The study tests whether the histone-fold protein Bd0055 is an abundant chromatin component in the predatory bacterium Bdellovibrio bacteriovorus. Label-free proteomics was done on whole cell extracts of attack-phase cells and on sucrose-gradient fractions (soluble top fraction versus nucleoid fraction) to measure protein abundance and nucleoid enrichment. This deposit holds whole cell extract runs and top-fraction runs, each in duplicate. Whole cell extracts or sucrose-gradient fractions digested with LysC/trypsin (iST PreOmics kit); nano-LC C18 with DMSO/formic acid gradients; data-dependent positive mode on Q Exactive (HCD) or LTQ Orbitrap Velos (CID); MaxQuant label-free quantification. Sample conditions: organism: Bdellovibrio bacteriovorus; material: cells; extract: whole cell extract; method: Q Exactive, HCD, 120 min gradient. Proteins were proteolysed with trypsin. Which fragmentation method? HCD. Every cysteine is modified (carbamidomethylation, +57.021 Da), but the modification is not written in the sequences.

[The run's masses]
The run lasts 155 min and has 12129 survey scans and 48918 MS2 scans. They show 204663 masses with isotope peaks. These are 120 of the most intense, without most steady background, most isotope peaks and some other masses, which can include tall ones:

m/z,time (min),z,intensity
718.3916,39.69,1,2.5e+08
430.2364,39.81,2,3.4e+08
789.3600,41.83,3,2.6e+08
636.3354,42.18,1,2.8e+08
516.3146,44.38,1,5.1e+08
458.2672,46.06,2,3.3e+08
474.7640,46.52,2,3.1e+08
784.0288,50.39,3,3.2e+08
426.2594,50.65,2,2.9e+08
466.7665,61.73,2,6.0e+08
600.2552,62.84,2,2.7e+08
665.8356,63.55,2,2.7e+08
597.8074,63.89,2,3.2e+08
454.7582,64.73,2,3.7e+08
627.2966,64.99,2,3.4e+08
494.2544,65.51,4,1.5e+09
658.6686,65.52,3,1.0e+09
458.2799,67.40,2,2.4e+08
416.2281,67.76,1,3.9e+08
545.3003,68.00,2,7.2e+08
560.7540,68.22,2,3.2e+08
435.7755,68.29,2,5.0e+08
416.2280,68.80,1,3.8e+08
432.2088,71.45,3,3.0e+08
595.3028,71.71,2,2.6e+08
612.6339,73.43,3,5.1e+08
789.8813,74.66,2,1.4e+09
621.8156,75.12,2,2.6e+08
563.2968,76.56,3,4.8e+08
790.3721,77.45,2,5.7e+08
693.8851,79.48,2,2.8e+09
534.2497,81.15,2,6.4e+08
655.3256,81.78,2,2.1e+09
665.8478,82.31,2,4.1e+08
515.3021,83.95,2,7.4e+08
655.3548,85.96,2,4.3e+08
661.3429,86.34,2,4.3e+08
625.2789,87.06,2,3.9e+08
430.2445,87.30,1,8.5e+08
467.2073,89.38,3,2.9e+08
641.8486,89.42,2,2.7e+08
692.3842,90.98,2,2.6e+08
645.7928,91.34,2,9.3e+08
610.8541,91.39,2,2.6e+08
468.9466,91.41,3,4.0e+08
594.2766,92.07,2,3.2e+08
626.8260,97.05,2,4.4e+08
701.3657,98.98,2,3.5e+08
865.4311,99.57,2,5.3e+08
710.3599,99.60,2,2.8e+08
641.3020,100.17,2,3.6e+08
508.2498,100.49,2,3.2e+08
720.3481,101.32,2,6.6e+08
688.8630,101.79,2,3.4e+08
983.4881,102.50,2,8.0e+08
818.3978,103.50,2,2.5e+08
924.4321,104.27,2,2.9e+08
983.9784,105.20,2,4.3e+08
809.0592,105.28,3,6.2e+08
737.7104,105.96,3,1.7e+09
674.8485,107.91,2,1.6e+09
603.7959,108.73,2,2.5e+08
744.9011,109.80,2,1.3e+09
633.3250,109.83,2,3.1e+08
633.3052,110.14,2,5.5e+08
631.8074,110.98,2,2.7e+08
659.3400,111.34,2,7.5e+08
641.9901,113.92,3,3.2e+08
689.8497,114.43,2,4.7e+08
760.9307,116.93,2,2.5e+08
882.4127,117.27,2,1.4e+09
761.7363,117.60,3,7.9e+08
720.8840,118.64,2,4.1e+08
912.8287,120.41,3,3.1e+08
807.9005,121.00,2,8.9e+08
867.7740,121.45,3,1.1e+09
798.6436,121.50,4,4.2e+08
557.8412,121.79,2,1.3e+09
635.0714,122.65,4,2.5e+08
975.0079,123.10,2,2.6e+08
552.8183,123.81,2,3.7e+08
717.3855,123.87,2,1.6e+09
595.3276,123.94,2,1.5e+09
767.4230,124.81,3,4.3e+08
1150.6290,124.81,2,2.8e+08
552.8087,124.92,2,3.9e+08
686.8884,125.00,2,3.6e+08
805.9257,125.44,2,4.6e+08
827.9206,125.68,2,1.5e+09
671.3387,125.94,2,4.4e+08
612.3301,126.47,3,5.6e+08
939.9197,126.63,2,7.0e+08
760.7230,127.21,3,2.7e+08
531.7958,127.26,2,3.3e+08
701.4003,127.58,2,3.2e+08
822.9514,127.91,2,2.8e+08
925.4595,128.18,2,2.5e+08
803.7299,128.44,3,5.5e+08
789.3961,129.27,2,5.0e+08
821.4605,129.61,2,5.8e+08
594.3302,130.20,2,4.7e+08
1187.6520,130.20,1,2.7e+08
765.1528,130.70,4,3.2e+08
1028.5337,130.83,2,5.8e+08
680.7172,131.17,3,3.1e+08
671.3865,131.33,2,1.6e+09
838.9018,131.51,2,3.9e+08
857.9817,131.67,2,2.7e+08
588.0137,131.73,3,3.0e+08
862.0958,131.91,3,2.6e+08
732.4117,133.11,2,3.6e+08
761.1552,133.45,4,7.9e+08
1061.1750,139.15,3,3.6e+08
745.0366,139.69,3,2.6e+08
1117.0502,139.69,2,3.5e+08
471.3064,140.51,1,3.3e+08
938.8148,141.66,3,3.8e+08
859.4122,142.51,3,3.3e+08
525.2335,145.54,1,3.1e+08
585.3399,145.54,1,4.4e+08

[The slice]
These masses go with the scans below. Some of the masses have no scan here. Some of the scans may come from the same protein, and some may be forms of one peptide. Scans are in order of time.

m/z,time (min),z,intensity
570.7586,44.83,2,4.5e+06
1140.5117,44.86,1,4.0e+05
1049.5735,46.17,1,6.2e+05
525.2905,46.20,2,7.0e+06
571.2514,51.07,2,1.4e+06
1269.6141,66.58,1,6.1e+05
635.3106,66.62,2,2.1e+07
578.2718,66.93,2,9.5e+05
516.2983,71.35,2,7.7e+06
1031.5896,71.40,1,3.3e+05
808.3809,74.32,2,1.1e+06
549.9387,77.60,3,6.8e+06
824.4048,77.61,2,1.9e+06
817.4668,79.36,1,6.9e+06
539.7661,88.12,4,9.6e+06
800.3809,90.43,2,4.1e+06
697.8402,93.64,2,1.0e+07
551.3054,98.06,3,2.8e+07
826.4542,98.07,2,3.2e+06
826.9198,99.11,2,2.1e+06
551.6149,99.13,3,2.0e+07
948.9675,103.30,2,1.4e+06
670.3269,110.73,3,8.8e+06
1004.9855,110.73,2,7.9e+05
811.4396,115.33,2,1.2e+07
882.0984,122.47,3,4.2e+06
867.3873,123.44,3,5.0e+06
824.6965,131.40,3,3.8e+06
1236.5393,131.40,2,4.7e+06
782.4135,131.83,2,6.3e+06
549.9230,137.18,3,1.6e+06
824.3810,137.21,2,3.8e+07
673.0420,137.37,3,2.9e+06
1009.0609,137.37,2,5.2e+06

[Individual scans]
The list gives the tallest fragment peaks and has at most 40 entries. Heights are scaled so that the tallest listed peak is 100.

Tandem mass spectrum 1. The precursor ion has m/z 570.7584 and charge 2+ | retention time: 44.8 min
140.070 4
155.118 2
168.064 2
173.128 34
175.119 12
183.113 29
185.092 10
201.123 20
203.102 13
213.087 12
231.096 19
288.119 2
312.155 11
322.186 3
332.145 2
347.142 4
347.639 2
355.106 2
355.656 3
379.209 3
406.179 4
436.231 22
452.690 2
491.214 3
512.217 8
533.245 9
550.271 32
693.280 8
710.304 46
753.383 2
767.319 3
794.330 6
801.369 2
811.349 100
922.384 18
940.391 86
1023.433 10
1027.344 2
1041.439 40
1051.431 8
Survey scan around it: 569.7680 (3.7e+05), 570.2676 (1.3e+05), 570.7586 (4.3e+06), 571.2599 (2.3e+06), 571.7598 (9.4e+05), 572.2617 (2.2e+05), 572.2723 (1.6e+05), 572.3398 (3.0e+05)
Candidate sequences:
1) VTETCNGGFR - 0.99
Ions assigned: 175.119 -> y1 | 322.186 -> y2 | 379.209 -> y3 | 436.231 -> y4 | 550.271 -> y5 | 710.304 -> y6 | 355.656 -> y6²⁺ | 811.349 -> y7 | 406.179 -> y7²⁺ | 940.391 -> y8 | 1041.439 -> y9 | 201.123 -> b2 | 533.245 -> y5-NH3 | 693.280 -> y6-NH3 | 347.142 -> y6-NH3²⁺ | 794.330 -> y7-NH3 | 922.384 -> y8-H2O | 1023.433 -> y9-H2O | 512.217 -> y9-H2O²⁺ | 183.113 -> b2-H2O | 312.155 -> b3-H2O | 173.128 -> a2 | 203.102 -> internal-TE-CO | 213.087 -> internal-TE-H2O | 231.096 -> internal-TE | 332.145 -> internal-TET

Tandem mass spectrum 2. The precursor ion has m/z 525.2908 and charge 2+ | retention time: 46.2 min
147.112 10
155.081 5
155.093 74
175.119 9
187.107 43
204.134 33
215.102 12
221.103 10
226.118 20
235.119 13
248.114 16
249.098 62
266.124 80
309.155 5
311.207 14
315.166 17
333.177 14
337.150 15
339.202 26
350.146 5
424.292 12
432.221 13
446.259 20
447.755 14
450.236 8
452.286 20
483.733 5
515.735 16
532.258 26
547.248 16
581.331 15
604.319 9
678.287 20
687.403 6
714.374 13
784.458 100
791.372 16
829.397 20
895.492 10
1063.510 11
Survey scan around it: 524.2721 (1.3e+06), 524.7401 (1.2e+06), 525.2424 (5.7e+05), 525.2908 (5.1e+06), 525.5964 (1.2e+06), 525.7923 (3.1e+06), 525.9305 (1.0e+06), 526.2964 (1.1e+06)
Candidate sequences:
1) HQPGALLEGK - 0.99
Ions assigned: 147.112 -> y1 | 204.134 -> y2 | 333.177 -> y3 | 446.259 -> y4 | 687.403 -> y7 | 784.458 -> y8 | 266.124 -> b2 | 604.319 -> b6 | 187.107 -> y2-NH3 | 315.166 -> y3-H2O | 895.492 -> y9-NH3 | 447.755 -> y9-H2O²⁺ | 248.114 -> b2-H2O | 249.098 -> b2-NH3 | 155.081 -> internal-PG | 226.118 -> internal-QP | 339.202 -> internal-PGAL | 452.286 -> internal-PGALL | 581.331 -> internal-PGALLE

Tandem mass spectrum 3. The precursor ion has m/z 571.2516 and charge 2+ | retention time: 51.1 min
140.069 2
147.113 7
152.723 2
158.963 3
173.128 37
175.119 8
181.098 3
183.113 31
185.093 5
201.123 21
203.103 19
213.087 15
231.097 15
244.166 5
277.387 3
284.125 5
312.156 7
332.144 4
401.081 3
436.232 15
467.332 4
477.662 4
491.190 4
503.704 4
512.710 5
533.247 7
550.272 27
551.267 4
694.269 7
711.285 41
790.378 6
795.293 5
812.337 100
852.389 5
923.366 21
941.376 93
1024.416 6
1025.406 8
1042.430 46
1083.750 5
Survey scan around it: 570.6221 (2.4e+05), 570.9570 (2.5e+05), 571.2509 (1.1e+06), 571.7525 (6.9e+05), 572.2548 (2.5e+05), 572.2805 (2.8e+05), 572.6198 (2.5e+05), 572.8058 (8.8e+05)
Against scan 1, this peptide measures about 0.99 Da heavier. Shared peaks include that scan's b2, y1 and y4. Shifted by that mass: scan 1's y5 to 551.267, y6 to 711.285, y7 to 812.337, y8 to 941.376, y9 to 1042.430.
Candidate sequences:
1) VTETCN[+0.9840]GGFR - 0.99
Ions assigned: 175.119 -> y1 | 436.232 -> y4 | 551.267 -> y5 | 711.285 -> y6 | 812.337 -> y7 | 941.376 -> y8 | 1042.430 -> y9 | 201.123 -> b2 | 694.269 -> y6-NH3 | 795.293 -> y7-NH3 | 923.366 -> y8-H2O | 1024.416 -> y9-H2O | 1025.406 -> y9-NH3 | 512.710 -> y9-H2O²⁺ | 183.113 -> b2-H2O | 312.156 -> b3-H2O | 173.128 -> a2 | 203.103 -> internal-TE-CO | 213.087 -> internal-TE-H2O | 231.097 -> internal-TE | 332.144 -> internal-TET

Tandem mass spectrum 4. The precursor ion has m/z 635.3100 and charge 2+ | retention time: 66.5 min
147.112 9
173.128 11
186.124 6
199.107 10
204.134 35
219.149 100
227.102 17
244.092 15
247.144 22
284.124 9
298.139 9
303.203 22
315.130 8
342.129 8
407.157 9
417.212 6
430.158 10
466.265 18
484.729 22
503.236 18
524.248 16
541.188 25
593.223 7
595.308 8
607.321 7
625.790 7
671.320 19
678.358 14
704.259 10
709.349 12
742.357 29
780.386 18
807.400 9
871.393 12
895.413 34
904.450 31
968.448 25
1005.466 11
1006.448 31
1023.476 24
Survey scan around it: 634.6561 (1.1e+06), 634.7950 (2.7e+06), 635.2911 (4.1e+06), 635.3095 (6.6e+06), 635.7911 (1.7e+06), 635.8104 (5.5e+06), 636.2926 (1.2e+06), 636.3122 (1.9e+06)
Candidate sequences:
1) FVQDANEYVGK - 0.99
Ions assigned: 147.112 -> y1 | 204.134 -> y2 | 303.203 -> y3 | 466.265 -> y4 | 595.308 -> y5 | 709.349 -> y6 | 780.386 -> y7 | 895.413 -> y8 | 1023.476 -> y9 | 247.144 -> b2 | 186.124 -> y2-H2O | 1005.466 -> y9-H2O | 1006.448 -> y9-NH3 | 503.236 -> y9-H2O²⁺ | 219.149 -> a2 | 244.092 -> internal-QD | 315.130 -> internal-QDA | 407.157 -> internal-NEY | 430.158 -> internal-DANE

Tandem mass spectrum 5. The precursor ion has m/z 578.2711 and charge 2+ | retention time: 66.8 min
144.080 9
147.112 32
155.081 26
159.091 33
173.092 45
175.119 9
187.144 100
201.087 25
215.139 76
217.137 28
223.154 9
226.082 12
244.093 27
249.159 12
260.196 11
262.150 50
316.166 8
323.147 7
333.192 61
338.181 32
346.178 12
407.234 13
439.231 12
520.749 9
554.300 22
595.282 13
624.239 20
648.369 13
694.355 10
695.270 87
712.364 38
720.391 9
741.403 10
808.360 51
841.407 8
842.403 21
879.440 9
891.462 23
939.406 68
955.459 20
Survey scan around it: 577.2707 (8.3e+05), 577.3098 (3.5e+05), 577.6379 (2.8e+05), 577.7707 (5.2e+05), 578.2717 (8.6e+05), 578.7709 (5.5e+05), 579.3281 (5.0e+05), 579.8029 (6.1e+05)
Candidate sequences:
1) AENEGTFM[+15.9949]LK - 0.99
Ions assigned: 147.112 -> y1 | 260.196 -> y2 | 407.234 -> y3 | 554.300 -> y4 | 712.364 -> y6 | 841.407 -> y7 | 955.459 -> y8 | 201.087 -> b2 | 648.369 -> y6-CH4SO | 694.355 -> y6-H2O | 173.092 -> a2

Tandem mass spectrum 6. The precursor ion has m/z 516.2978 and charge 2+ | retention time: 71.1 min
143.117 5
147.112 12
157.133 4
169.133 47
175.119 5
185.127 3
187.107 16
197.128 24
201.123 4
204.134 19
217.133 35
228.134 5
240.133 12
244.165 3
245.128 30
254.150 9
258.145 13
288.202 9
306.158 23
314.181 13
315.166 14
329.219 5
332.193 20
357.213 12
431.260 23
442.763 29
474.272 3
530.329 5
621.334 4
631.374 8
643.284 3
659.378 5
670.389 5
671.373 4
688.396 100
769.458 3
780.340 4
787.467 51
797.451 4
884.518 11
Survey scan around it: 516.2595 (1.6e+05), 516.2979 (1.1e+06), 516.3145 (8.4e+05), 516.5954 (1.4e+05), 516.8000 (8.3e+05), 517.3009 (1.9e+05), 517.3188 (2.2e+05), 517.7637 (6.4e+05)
Candidate sequences:
1) FPVGTVVQGK - 0.99
Ions assigned: 147.112 -> y1 | 204.134 -> y2 | 332.193 -> y3 | 431.260 -> y4 | 530.329 -> y5 | 631.374 -> y6 | 688.396 -> y7 | 787.467 -> y8 | 884.518 -> y9 | 442.763 -> y9²⁺ | 245.128 -> b2 | 187.107 -> y2-NH3 | 314.181 -> y3-H2O | 315.166 -> y3-NH3 | 670.389 -> y7-H2O | 671.373 -> y7-NH3 | 769.458 -> y8-H2O | 217.133 -> a2 | 169.133 -> internal-PV-CO | 197.128 -> internal-PV | 201.123 -> internal-TV | 228.134 -> internal-VQ | 240.133 -> internal-VGT-H2O | 254.150 -> internal-PVG | 258.145 -> internal-VGT | 357.213 -> internal-VGTV

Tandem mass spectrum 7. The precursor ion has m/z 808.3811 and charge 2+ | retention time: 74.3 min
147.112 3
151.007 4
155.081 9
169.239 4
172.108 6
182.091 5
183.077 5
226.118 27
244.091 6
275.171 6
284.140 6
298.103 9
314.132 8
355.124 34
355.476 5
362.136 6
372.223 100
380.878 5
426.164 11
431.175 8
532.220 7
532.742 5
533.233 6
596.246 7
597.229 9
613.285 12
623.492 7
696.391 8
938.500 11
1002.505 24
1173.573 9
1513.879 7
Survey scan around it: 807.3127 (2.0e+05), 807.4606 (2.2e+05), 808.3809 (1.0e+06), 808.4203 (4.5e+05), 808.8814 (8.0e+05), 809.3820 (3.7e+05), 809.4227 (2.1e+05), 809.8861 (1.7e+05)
Candidate sequences:
1) QADGAGNPWM[+15.9949]TVPQK - 0.90
Ions assigned: 147.112 -> y1 | 275.171 -> y2 | 372.223 -> y3 | 1002.505 -> y8 | 1173.573 -> y10 | 182.091 -> b2-H2O | 183.077 -> b2-NH3 | 298.103 -> b3-NH3 | 355.124 -> b4-NH3 | 426.164 -> b5-NH3 | 596.246 -> b7-H2O | 597.229 -> b7-NH3 | 172.108 -> a2 | 226.118 -> internal-PQ | 244.091 -> internal-ADG | 284.140 -> internal-PW | 431.175 -> internal-PWM[+15.9949] | 532.220 -> internal-PWM[+15.9949]T

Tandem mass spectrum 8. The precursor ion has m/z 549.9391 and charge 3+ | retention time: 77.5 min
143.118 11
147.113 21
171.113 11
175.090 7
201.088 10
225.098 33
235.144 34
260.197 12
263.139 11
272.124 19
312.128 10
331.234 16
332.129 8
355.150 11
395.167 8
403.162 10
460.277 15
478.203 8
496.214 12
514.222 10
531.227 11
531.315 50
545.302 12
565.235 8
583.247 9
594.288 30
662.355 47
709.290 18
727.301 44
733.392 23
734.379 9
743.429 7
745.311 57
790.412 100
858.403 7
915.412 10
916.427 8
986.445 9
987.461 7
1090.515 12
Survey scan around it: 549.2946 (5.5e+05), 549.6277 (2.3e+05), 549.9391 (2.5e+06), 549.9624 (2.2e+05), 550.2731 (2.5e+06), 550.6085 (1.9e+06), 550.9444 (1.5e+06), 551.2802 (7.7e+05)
Candidate sequences:
1) SHSTTSSGLGAMAEALK - 0.99
Ions assigned: 147.113 -> y1 | 260.197 -> y2 | 331.234 -> y3 | 460.277 -> y4 | 531.315 -> y5 | 662.355 -> y6 | 733.392 -> y7 | 790.412 -> y8 | 225.098 -> b2 | 312.128 -> b3 | 514.222 -> b5 | 745.311 -> b8 | 858.403 -> b9 | 915.412 -> b10 | 986.445 -> b11 | 395.167 -> b4-H2O | 496.214 -> b5-H2O | 583.247 -> b6-H2O | 727.301 -> b8-H2O | 143.118 -> internal-GL-CO | 171.113 -> internal-GL | 201.088 -> internal-AE | 272.124 -> internal-AEA | 332.129 -> internal-MAE | 403.162 -> internal-AMAE

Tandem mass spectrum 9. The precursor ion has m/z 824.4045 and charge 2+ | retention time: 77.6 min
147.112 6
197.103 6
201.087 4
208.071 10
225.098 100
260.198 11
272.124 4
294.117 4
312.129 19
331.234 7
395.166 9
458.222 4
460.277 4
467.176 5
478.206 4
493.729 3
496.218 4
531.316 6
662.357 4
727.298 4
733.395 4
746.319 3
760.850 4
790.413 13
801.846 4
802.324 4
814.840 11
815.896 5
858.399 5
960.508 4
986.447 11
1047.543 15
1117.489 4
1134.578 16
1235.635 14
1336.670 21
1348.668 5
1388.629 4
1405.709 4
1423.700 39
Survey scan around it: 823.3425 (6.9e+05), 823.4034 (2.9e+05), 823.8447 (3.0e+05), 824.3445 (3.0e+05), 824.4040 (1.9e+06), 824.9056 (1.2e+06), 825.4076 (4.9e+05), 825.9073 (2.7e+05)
The same neutral mass as scan 8, at another charge and at about the same time. Shared peaks include scan 8's y1, y2, y3, y4, y5, y6, y7 and y8.
Candidate sequences:
1) SHSTTSSGLGAMAEALK - 0.99
Ions assigned: 147.112 -> y1 | 260.198 -> y2 | 331.234 -> y3 | 460.277 -> y4 | 531.316 -> y5 | 662.357 -> y6 | 733.395 -> y7 | 790.413 -> y8 | 960.508 -> y10 | 1047.543 -> y11 | 1134.578 -> y12 | 1235.635 -> y13 | 1336.670 -> y14 | 1423.700 -> y15 | 225.098 -> b2 | 312.129 -> b3 | 858.399 -> b9 | 986.447 -> b11 | 493.729 -> b11²⁺ | 1117.489 -> b12 | 1388.629 -> b15 | 1405.709 -> y15-H2O | 294.117 -> b3-H2O | 395.166 -> b4-H2O | 496.218 -> b5-H2O | 727.298 -> b8-H2O | 197.103 -> a2 | 815.896 -> precursor-NH3²⁺ | 201.087 -> internal-AE | 272.124 -> internal-AEA

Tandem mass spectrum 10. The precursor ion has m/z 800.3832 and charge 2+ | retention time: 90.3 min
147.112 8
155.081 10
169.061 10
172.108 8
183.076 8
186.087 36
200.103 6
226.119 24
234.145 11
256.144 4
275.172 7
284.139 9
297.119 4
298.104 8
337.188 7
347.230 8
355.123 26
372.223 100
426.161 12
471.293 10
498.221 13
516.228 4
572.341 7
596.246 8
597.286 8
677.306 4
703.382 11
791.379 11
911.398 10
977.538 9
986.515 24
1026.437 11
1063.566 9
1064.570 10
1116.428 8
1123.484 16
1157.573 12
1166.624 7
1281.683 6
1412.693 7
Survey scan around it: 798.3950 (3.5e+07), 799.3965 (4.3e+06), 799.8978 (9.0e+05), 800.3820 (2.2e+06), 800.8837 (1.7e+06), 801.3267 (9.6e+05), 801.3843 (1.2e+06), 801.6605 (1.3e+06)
Compared with scan 7, this peptide measures about 16.00 Da lighter. Shared peaks include scan 7's y1, y2 and y3. Shifted by that mass: scan 7's y8 to 986.515, y10 to 1157.573.
Candidate sequences:
1) QADGAGNPWMTVPQK - 0.99
Ions assigned: 147.112 -> y1 | 275.172 -> y2 | 372.223 -> y3 | 471.293 -> y4 | 572.341 -> y5 | 703.382 -> y6 | 986.515 -> y8 | 1157.573 -> y10 | 200.103 -> b2 | 183.076 -> b2-NH3 | 297.119 -> b3-H2O | 298.104 -> b3-NH3 | 355.123 -> b4-NH3 | 426.161 -> b5-NH3 | 596.246 -> b7-H2O | 172.108 -> a2 | 791.379 -> precursor-H2O²⁺ | 186.087 -> internal-GAG | 226.119 -> internal-PQ | 256.144 -> internal-PW-CO | 284.139 -> internal-PW | 516.228 -> internal-PWMT

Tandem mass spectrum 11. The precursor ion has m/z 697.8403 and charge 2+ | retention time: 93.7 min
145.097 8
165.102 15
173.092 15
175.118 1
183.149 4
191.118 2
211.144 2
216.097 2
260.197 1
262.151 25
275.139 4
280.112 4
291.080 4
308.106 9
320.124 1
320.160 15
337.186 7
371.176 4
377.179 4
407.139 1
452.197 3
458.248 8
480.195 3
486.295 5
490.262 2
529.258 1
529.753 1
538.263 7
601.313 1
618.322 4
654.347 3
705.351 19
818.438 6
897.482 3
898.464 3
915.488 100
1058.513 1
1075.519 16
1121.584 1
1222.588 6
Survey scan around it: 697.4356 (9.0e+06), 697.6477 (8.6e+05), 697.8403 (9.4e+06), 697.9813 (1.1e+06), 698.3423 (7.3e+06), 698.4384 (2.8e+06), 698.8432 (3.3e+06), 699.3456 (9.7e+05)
Candidate sequences:
1) TAFCPISQIDSR - 0.99
Ions assigned: 175.118 -> y1 | 262.151 -> y2 | 377.179 -> y3 | 490.262 -> y4 | 618.322 -> y5 | 705.351 -> y6 | 818.438 -> y7 | 915.488 -> y8 | 458.248 -> y8²⁺ | 1075.519 -> y9 | 538.263 -> y9²⁺ | 1222.588 -> y10 | 173.092 -> b2 | 320.160 -> b3 | 480.195 -> b4 | 897.482 -> y8-H2O | 898.464 -> y8-NH3 | 529.258 -> y9-H2O²⁺ | 529.753 -> y9-NH3²⁺ | 145.097 -> a2 | 452.197 -> a4 | 183.149 -> internal-PI-CO | 211.144 -> internal-PI | 216.097 -> internal-SQ | 280.112 -> internal-FC-CO | 308.106 -> internal-FC | 371.176 -> internal-CPI | 654.347 -> internal-PISQID

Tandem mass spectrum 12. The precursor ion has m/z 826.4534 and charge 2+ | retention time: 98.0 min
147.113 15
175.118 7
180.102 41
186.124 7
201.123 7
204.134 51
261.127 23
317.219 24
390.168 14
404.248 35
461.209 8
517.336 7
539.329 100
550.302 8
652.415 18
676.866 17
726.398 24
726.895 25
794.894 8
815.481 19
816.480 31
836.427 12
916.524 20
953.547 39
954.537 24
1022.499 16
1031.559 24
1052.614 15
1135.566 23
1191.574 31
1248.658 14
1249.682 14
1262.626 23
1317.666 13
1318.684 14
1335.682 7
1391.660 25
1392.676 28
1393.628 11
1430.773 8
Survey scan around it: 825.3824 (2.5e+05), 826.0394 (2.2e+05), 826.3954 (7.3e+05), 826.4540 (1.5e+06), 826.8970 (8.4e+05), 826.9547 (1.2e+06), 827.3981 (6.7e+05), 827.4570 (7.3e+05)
Candidate sequences:
1) LSVGDQVHGEILSIGK - 0.99
Ions assigned: 147.113 -> y1 | 204.134 -> y2 | 317.219 -> y3 | 404.248 -> y4 | 517.336 -> y5 | 816.480 -> y8 | 953.547 -> y9 | 1052.614 -> y10 | 676.866 -> y13²⁺ | 726.398 -> y14²⁺ | 201.123 -> b2 | 836.427 -> b8 | 1022.499 -> b10 | 1135.566 -> b11 | 1248.658 -> b12 | 1335.682 -> b13 | 186.124 -> y2-H2O | 1317.666 -> b13-H2O | 1318.684 -> b13-NH3 | 1430.773 -> b14-H2O | 726.895 -> y14²⁺+i
Probably mixed in: LM[+15.9949]EACDTYIPAPVR (2+, m/z 826.40): 175.118 -> y1 | 261.127 -> b2 | 390.168 -> b3 | 461.209 -> b4 | 539.329 -> y5 | 652.415 -> y6 | 815.481 -> y7 | 916.524 -> y8 | 1031.559 -> y9 | 1262.626 -> y11 | 1391.660 -> y12

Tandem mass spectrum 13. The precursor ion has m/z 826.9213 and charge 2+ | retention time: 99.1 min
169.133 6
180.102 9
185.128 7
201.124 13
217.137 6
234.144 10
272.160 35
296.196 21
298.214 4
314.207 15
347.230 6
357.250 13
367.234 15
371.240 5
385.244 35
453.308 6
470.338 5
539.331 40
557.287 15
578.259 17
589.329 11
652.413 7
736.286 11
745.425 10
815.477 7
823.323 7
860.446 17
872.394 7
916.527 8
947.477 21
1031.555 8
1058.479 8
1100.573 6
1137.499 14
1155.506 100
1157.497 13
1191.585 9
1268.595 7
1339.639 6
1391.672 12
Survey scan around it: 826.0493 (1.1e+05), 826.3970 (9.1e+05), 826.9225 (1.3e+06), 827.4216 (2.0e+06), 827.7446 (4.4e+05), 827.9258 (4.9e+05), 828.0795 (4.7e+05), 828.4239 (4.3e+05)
Candidate sequences:
1) ISLALPGEAEDHSWK - 0.99
Ions assigned: 557.287 -> y4 | 872.394 -> y7 | 1155.506 -> y10 | 578.259 -> y10²⁺ | 1268.595 -> y11 | 1339.639 -> y12 | 201.124 -> b2 | 314.207 -> b3 | 385.244 -> b4 | 652.413 -> b7 | 1137.499 -> y10-H2O | 296.196 -> b3-H2O | 367.234 -> b4-H2O | 357.250 -> a4 | 185.128 -> internal-LA | 272.160 -> internal-SLA | 298.214 -> internal-LAL
Probably mixed in: LM[+15.9949]EACDTYIPAPVR (2+, m/z 826.40): 371.240 -> y3 | 539.331 -> y5 | 815.477 -> y7 | 916.527 -> y8 | 1031.555 -> y9 | 1191.585 -> y10 | 1391.672 -> y12

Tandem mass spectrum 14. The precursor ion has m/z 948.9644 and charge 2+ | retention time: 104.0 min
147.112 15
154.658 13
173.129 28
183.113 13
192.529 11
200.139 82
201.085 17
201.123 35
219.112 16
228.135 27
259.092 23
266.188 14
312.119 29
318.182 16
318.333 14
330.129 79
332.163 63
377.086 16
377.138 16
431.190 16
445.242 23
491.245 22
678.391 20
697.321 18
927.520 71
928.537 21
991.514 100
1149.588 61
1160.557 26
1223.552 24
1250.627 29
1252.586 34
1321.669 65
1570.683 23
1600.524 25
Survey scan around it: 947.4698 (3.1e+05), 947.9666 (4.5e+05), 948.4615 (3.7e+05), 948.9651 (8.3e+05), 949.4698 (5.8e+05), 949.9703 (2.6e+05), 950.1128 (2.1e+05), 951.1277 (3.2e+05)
Candidate sequences:
1) EEAFVATGTPTDGM[+15.9949]ILTK - 0.90
Ions assigned: 147.112 -> y1 | 678.391 -> y6 | 991.514 -> y9 | 1149.588 -> y11 | 1250.627 -> y12 | 1321.669 -> y13 | 259.092 -> b2 | 330.129 -> b3 | 927.520 -> y9-CH4SO | 312.119 -> b3-H2O | 318.182 -> internal-AFV

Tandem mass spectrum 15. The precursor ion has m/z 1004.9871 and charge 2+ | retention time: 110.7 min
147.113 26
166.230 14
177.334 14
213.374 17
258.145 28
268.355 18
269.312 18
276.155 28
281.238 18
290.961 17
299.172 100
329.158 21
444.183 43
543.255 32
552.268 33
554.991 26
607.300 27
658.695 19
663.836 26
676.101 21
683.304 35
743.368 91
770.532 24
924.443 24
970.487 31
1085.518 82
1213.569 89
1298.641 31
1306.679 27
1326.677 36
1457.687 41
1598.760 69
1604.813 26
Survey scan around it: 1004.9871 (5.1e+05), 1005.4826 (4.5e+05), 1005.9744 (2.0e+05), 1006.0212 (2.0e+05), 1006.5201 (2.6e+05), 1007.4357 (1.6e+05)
Candidate sequences:
1) RGDDVTVQVDQIMFEEK - 0.99
Ions assigned: 147.113 -> y1 | 276.155 -> y2 | 552.268 -> y4 | 683.304 -> y5 | 924.443 -> y7 | 329.158 -> b3 | 444.183 -> b4 | 543.255 -> b5 | 743.368 -> b7 | 970.487 -> b9 | 1085.518 -> b10 | 1213.569 -> b11 | 607.300 -> b11²⁺ | 1326.677 -> b12 | 663.836 -> b12²⁺ | 1457.687 -> b13 | 258.145 -> y2-H2O

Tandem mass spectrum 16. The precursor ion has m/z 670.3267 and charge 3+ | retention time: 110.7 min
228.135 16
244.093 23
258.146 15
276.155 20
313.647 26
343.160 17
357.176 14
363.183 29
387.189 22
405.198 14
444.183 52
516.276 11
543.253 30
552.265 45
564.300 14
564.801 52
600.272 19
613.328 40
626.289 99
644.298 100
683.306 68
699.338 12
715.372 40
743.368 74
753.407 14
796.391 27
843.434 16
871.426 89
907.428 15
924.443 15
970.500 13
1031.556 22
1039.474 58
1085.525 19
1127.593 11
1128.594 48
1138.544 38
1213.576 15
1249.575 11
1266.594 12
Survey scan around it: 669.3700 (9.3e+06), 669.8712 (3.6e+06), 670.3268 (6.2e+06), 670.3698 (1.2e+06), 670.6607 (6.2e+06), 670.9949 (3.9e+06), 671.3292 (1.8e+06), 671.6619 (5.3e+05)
Same neutral mass as scan 15, in a different charge state and at about the same time. Recurring here: scan 15's b7, b9, b10, b11, y2, y4, y5 and y7.
Candidate sequences:
1) RGDDVTVQVDQIMFEEK - 0.99
Ions assigned: 276.155 -> y2 | 405.198 -> y3 | 552.265 -> y4 | 683.306 -> y5 | 796.391 -> y6 | 924.443 -> y7 | 1039.474 -> y8 | 1138.544 -> y9 | 1266.594 -> y10 | 444.183 -> b4 | 543.253 -> b5 | 644.298 -> b6 | 743.368 -> b7 | 871.426 -> b8 | 970.500 -> b9 | 1085.525 -> b10 | 1213.576 -> b11 | 258.146 -> y2-H2O | 387.189 -> y3-H2O | 907.428 -> y7-NH3 | 1249.575 -> y10-NH3 | 626.289 -> b6-H2O | 313.647 -> b6-H2O²⁺ | 363.183 -> b7-H2O²⁺ | 715.372 -> a7 | 843.434 -> a8 | 228.135 -> internal-VQ | 244.093 -> internal-DQ | 343.160 -> internal-QVD | 357.176 -> internal-DQI

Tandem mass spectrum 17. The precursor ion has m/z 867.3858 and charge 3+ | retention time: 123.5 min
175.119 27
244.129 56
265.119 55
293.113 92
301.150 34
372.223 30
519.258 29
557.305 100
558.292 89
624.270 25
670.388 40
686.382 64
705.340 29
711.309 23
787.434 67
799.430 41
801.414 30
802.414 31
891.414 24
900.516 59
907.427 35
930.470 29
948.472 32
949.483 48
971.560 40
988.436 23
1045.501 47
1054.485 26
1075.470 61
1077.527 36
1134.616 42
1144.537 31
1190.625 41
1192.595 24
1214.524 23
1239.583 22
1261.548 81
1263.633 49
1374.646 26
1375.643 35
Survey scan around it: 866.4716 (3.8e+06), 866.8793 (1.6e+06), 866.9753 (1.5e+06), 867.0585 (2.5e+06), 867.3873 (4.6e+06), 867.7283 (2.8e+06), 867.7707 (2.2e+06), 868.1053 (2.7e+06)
Candidate sequences:
1) KGSMN[+0.9840]ASTDSLEDAFDMELPVEGR - 0.90
Ions assigned: 175.119 -> y1 | 557.305 -> y5 | 670.388 -> y6 | 799.430 -> y7 | 930.470 -> y8 | 1045.501 -> y9 | 1075.470 -> b11-H2O

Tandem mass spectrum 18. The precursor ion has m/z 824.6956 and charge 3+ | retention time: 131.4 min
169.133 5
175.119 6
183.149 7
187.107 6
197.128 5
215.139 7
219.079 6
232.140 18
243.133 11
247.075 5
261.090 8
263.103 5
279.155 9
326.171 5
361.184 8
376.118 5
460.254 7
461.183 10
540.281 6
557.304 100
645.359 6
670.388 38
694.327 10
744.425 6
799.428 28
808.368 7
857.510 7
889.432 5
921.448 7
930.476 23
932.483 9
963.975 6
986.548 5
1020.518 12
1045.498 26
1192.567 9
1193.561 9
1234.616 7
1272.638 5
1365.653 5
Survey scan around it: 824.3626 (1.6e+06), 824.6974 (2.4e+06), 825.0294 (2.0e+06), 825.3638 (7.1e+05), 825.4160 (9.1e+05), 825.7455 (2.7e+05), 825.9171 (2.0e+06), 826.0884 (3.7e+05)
Candidate sequences:
1) GSMNASTDSLEDAFDMELPVEGR isolated at M+1 - 0.99
Ions assigned: 175.119 -> y1 | 232.140 -> y2 | 361.184 -> y3 | 460.254 -> y4 | 557.304 -> y5 | 279.155 -> y5²⁺ | 670.388 -> y6 | 799.428 -> y7 | 930.476 -> y8 | 1045.498 -> y9 | 1192.567 -> y10 | 461.183 -> b5 | 540.281 -> y5-NH3 | 169.133 -> internal-PV-CO | 197.128 -> internal-PV | 215.139 -> internal-LE-CO | 219.079 -> internal-SM | 243.133 -> internal-LE | 247.075 -> internal-DM | 261.090 -> internal-ME | 263.103 -> internal-FD | 326.171 -> internal-PVE | 376.118 -> internal-DME | 1193.561 -> y10+i

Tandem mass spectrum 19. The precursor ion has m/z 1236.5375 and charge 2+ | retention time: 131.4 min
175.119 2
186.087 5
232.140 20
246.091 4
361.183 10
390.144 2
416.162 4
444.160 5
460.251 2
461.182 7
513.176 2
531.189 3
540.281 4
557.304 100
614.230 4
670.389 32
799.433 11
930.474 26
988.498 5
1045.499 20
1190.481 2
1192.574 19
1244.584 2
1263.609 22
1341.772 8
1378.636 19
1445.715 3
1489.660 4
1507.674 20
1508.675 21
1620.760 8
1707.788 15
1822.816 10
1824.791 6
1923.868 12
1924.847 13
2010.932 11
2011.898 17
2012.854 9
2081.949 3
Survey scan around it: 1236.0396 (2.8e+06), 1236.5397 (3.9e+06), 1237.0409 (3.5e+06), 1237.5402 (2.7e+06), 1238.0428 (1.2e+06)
Candidate sequences:
1) GSMNASTDSLEDAFDMELPVEGR isolated at M+1 - 0.99
Ions assigned: 175.119 -> y1 | 232.140 -> y2 | 361.183 -> y3 | 460.251 -> y4 | 557.304 -> y5 | 670.389 -> y6 | 799.433 -> y7 | 930.474 -> y8 | 1045.499 -> y9 | 1192.574 -> y10 | 1263.609 -> y11 | 1378.636 -> y12 | 1507.674 -> y13 | 1620.760 -> y14 | 1707.788 -> y15 | 1822.816 -> y16 | 1923.868 -> y17 | 2081.949 -> y19 | 390.144 -> b4 | 461.182 -> b5 | 540.281 -> y5-NH3 | 1489.660 -> y13-H2O | 444.160 -> b5-NH3 | 531.189 -> b6-NH3 | 186.087 -> internal-NA | 246.091 -> internal-MN | 1508.675 -> y13+i

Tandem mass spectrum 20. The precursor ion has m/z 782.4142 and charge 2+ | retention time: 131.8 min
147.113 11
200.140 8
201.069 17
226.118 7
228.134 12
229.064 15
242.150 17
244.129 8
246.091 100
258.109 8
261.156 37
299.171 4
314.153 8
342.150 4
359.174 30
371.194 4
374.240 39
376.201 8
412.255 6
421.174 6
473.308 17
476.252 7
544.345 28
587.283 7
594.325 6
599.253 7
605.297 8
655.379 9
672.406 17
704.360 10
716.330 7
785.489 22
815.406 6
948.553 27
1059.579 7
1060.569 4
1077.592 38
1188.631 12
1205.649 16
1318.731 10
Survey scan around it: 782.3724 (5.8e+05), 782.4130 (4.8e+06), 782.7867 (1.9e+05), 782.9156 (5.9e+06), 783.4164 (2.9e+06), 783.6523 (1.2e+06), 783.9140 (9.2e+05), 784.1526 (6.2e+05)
Candidate sequences: none found

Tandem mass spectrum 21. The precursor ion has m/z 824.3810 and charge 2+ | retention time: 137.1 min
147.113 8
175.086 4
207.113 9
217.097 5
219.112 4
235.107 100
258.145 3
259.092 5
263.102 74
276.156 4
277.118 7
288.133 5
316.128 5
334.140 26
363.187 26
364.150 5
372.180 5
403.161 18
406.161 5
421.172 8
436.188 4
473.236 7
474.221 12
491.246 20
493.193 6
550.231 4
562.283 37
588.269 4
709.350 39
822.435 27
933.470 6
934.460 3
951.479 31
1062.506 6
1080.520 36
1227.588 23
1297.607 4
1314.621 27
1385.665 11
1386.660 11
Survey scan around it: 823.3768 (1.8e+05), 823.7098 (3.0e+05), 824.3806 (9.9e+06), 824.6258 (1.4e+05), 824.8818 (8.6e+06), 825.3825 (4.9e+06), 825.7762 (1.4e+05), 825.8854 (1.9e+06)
Candidate sequences:
1) DFASFEELFAQSEK - 0.99
Ions assigned: 147.113 -> y1 | 276.156 -> y2 | 363.187 -> y3 | 491.246 -> y4 | 562.283 -> y5 | 709.350 -> y6 | 822.435 -> y7 | 951.479 -> y8 | 1080.520 -> y9 | 1227.588 -> y10 | 1314.621 -> y11 | 1385.665 -> y12 | 263.102 -> b2 | 334.140 -> b3 | 421.172 -> b4 | 258.145 -> y2-H2O | 473.236 -> y4-H2O | 474.221 -> y4-NH3 | 933.470 -> y8-H2O | 934.460 -> y8-NH3 | 1062.506 -> y9-H2O | 316.128 -> b3-H2O | 403.161 -> b4-H2O | 550.231 -> b5-H2O | 235.107 -> a2 | 219.112 -> internal-FA | 259.092 -> internal-EE | 277.118 -> internal-FE | 364.150 -> internal-SFE | 406.161 -> internal-FEE | 493.193 -> internal-SFEE | 1386.660 -> y12+i

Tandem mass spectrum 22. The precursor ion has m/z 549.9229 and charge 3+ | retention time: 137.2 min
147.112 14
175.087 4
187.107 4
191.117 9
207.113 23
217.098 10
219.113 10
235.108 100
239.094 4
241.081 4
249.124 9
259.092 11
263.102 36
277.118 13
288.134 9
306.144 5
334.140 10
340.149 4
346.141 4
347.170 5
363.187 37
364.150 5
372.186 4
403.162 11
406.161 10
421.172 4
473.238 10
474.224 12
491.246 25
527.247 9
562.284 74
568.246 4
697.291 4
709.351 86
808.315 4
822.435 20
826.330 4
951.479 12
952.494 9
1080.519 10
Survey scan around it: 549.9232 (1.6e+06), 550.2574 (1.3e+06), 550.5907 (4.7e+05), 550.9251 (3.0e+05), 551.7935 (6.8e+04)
The same neutral mass as scan 21, at another charge and at about the same time. The peaks in common include scan 21's y1, y3, y4, y5, y6, y7, y8 and y9.
Candidate sequences:
1) DFASFEELFAQSEK - 0.99
Ions assigned: 147.112 -> y1 | 363.187 -> y3 | 491.246 -> y4 | 562.284 -> y5 | 709.351 -> y6 | 822.435 -> y7 | 951.479 -> y8 | 1080.519 -> y9 | 263.102 -> b2 | 334.140 -> b3 | 421.172 -> b4 | 568.246 -> b5 | 697.291 -> b6 | 826.330 -> b7 | 473.238 -> y4-H2O | 474.224 -> y4-NH3 | 403.162 -> b4-H2O | 808.315 -> b7-H2O | 235.108 -> a2 | 306.144 -> a3 | 191.117 -> internal-FA-CO | 219.113 -> internal-FA | 241.081 -> internal-EE-H2O | 249.124 -> internal-FE-CO | 259.092 -> internal-EE | 277.118 -> internal-FE | 346.141 -> internal-SFE-H2O | 347.170 -> internal-FAQ | 364.150 -> internal-SFE | 406.161 -> internal-FEE

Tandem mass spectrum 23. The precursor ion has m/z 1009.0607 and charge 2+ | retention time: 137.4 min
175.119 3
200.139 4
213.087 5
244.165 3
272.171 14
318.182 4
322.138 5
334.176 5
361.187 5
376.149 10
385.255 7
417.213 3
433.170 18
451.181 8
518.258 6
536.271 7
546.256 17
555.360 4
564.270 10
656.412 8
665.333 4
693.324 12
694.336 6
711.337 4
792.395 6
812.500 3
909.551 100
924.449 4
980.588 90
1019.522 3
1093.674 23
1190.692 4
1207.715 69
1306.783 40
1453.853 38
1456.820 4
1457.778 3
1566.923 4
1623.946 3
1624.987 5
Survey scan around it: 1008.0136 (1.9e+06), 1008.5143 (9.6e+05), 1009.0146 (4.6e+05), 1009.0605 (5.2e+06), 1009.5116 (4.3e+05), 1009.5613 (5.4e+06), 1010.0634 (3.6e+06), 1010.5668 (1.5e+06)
Candidate sequences:
1) ETYGLFVNIAPGVTGLLPR - 0.99
Ions assigned: 175.119 -> y1 | 272.171 -> y2 | 385.255 -> y3 | 555.360 -> y5 | 656.412 -> y6 | 812.500 -> y8 | 909.551 -> y9 | 980.588 -> y10 | 1093.674 -> y11 | 1207.715 -> y12 | 1306.783 -> y13 | 1453.853 -> y14 | 1566.923 -> y15 | 1623.946 -> y16 | 451.181 -> b4 | 564.270 -> b5 | 711.337 -> b6 | 924.449 -> b8 | 1190.692 -> y12-NH3 | 213.087 -> b2-H2O | 376.149 -> b3-H2O | 433.170 -> b4-H2O | 546.256 -> b5-H2O | 693.324 -> b6-H2O | 792.395 -> b7-H2O | 1019.522 -> b9-H2O | 536.271 -> a5 | 318.182 -> internal-GLF | 322.138 -> internal-TYG | 334.176 -> internal-YGL | 361.187 -> internal-FVN

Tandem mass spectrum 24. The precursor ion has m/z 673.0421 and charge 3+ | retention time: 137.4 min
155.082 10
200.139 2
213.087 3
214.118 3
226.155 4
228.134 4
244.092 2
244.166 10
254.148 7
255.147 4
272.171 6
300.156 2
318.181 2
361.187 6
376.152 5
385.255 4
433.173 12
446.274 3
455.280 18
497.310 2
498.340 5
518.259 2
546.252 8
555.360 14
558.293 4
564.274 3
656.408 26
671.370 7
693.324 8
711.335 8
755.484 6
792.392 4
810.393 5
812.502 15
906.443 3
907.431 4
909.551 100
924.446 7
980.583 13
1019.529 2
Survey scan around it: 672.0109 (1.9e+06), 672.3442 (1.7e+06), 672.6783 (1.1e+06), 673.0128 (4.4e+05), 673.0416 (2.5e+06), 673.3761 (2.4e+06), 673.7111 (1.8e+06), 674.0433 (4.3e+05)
Same neutral mass as scan 23, in a different charge state and at about the same time. Recurring here: scan 23's b8, y2, y3, y5, y6, y8, y9 and y10.
Candidate sequences:
1) ETYGLFVNIAPGVTGLLPR - 0.99
Ions assigned: 272.171 -> y2 | 385.255 -> y3 | 498.340 -> y4 | 555.360 -> y5 | 656.408 -> y6 | 755.484 -> y7 | 812.502 -> y8 | 909.551 -> y9 | 455.280 -> y9²⁺ | 980.583 -> y10 | 711.335 -> b6 | 924.446 -> b8 | 255.147 -> y2-NH3 | 446.274 -> y9-H2O²⁺ | 213.087 -> b2-H2O | 376.152 -> b3-H2O | 433.173 -> b4-H2O | 546.252 -> b5-H2O | 693.324 -> b6-H2O | 792.392 -> b7-H2O | 906.443 -> b8-H2O | 155.082 -> internal-PG | 200.139 -> internal-NI-CO | 214.118 -> internal-VN | 228.134 -> internal-NI | 254.148 -> internal-PGV | 318.181 -> internal-GLF | 361.187 -> internal-FVN

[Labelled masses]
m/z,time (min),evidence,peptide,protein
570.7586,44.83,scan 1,VTETCNGGFR,rpsA
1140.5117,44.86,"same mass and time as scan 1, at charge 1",VTETCNGGFR,rpsA
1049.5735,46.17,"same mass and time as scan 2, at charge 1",HQPGALLEGK,rpsA
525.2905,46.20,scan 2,HQPGALLEGK,rpsA
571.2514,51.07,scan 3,VTETCN[+0.9840]GGFR,rpsA
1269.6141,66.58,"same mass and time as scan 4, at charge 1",FVQDANEYVGK,rpsA
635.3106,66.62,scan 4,FVQDANEYVGK,rpsA
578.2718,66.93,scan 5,AENEGTFM[+15.9949]LK,rpsA
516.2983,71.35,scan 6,FPVGTVVQGK,rpsA
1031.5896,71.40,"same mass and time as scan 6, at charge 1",FPVGTVVQGK,rpsA
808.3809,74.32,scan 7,QADGAGNPWM[+15.9949]TVPQK,rpsA
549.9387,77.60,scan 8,SHSTTSSGLGAMAEALK,rpsA
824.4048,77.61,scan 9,SHSTTSSGLGAMAEALK,rpsA
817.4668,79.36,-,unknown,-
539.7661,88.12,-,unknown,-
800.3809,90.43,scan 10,QADGAGNPWMTVPQK,rpsA
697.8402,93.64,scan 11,TAFCPISQIDSR,rpsA
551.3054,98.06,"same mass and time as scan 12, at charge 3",LSVGDQVHGEILSIGK,rpsA
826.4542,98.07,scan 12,LSVGDQVHGEILSIGK,rpsA
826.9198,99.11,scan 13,ISLALPGEAEDHSWK,rpsA
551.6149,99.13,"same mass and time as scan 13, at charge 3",ISLALPGEAEDHSWK,rpsA
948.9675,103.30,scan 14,EEAFVATGTPTDGM[+15.9949]ILTK,rpsA
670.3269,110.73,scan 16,RGDDVTVQVDQIMFEEK,rpsA
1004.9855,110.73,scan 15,RGDDVTVQVDQIMFEEK,rpsA
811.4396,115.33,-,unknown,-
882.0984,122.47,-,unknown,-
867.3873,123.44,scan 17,KGSMN[+0.9840]ASTDSLEDAFDMELPVEGR,rpsA
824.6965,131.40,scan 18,GSMNASTDSLEDAFDMELPVEGR isolated at M+1,rpsA
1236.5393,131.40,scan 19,GSMNASTDSLEDAFDMELPVEGR isolated at M+1,rpsA
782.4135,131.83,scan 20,unknown,-
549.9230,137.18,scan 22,DFASFEELFAQSEK,rpsA
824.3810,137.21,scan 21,DFASFEELFAQSEK,rpsA
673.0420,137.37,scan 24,ETYGLFVNIAPGVTGLLPR,rpsA
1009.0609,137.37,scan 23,ETYGLFVNIAPGVTGLLPR,rpsA

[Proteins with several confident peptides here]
- Scans 1, 2, 3, 4, 5, 6, 7, 8, 9, 10, 11, 12, 13, 14, 15, 16, 17, 18, 19, 21, 22, 23 and 24: 16 peptides of 30S ribosomal protein S1 (rpsA, Q6MNP5). These scans cover residues 16-29, 35-68, 102-135, 142-164, 193-212, 278-302, 307-325, 342-358 and 360-391 of its 398 residues.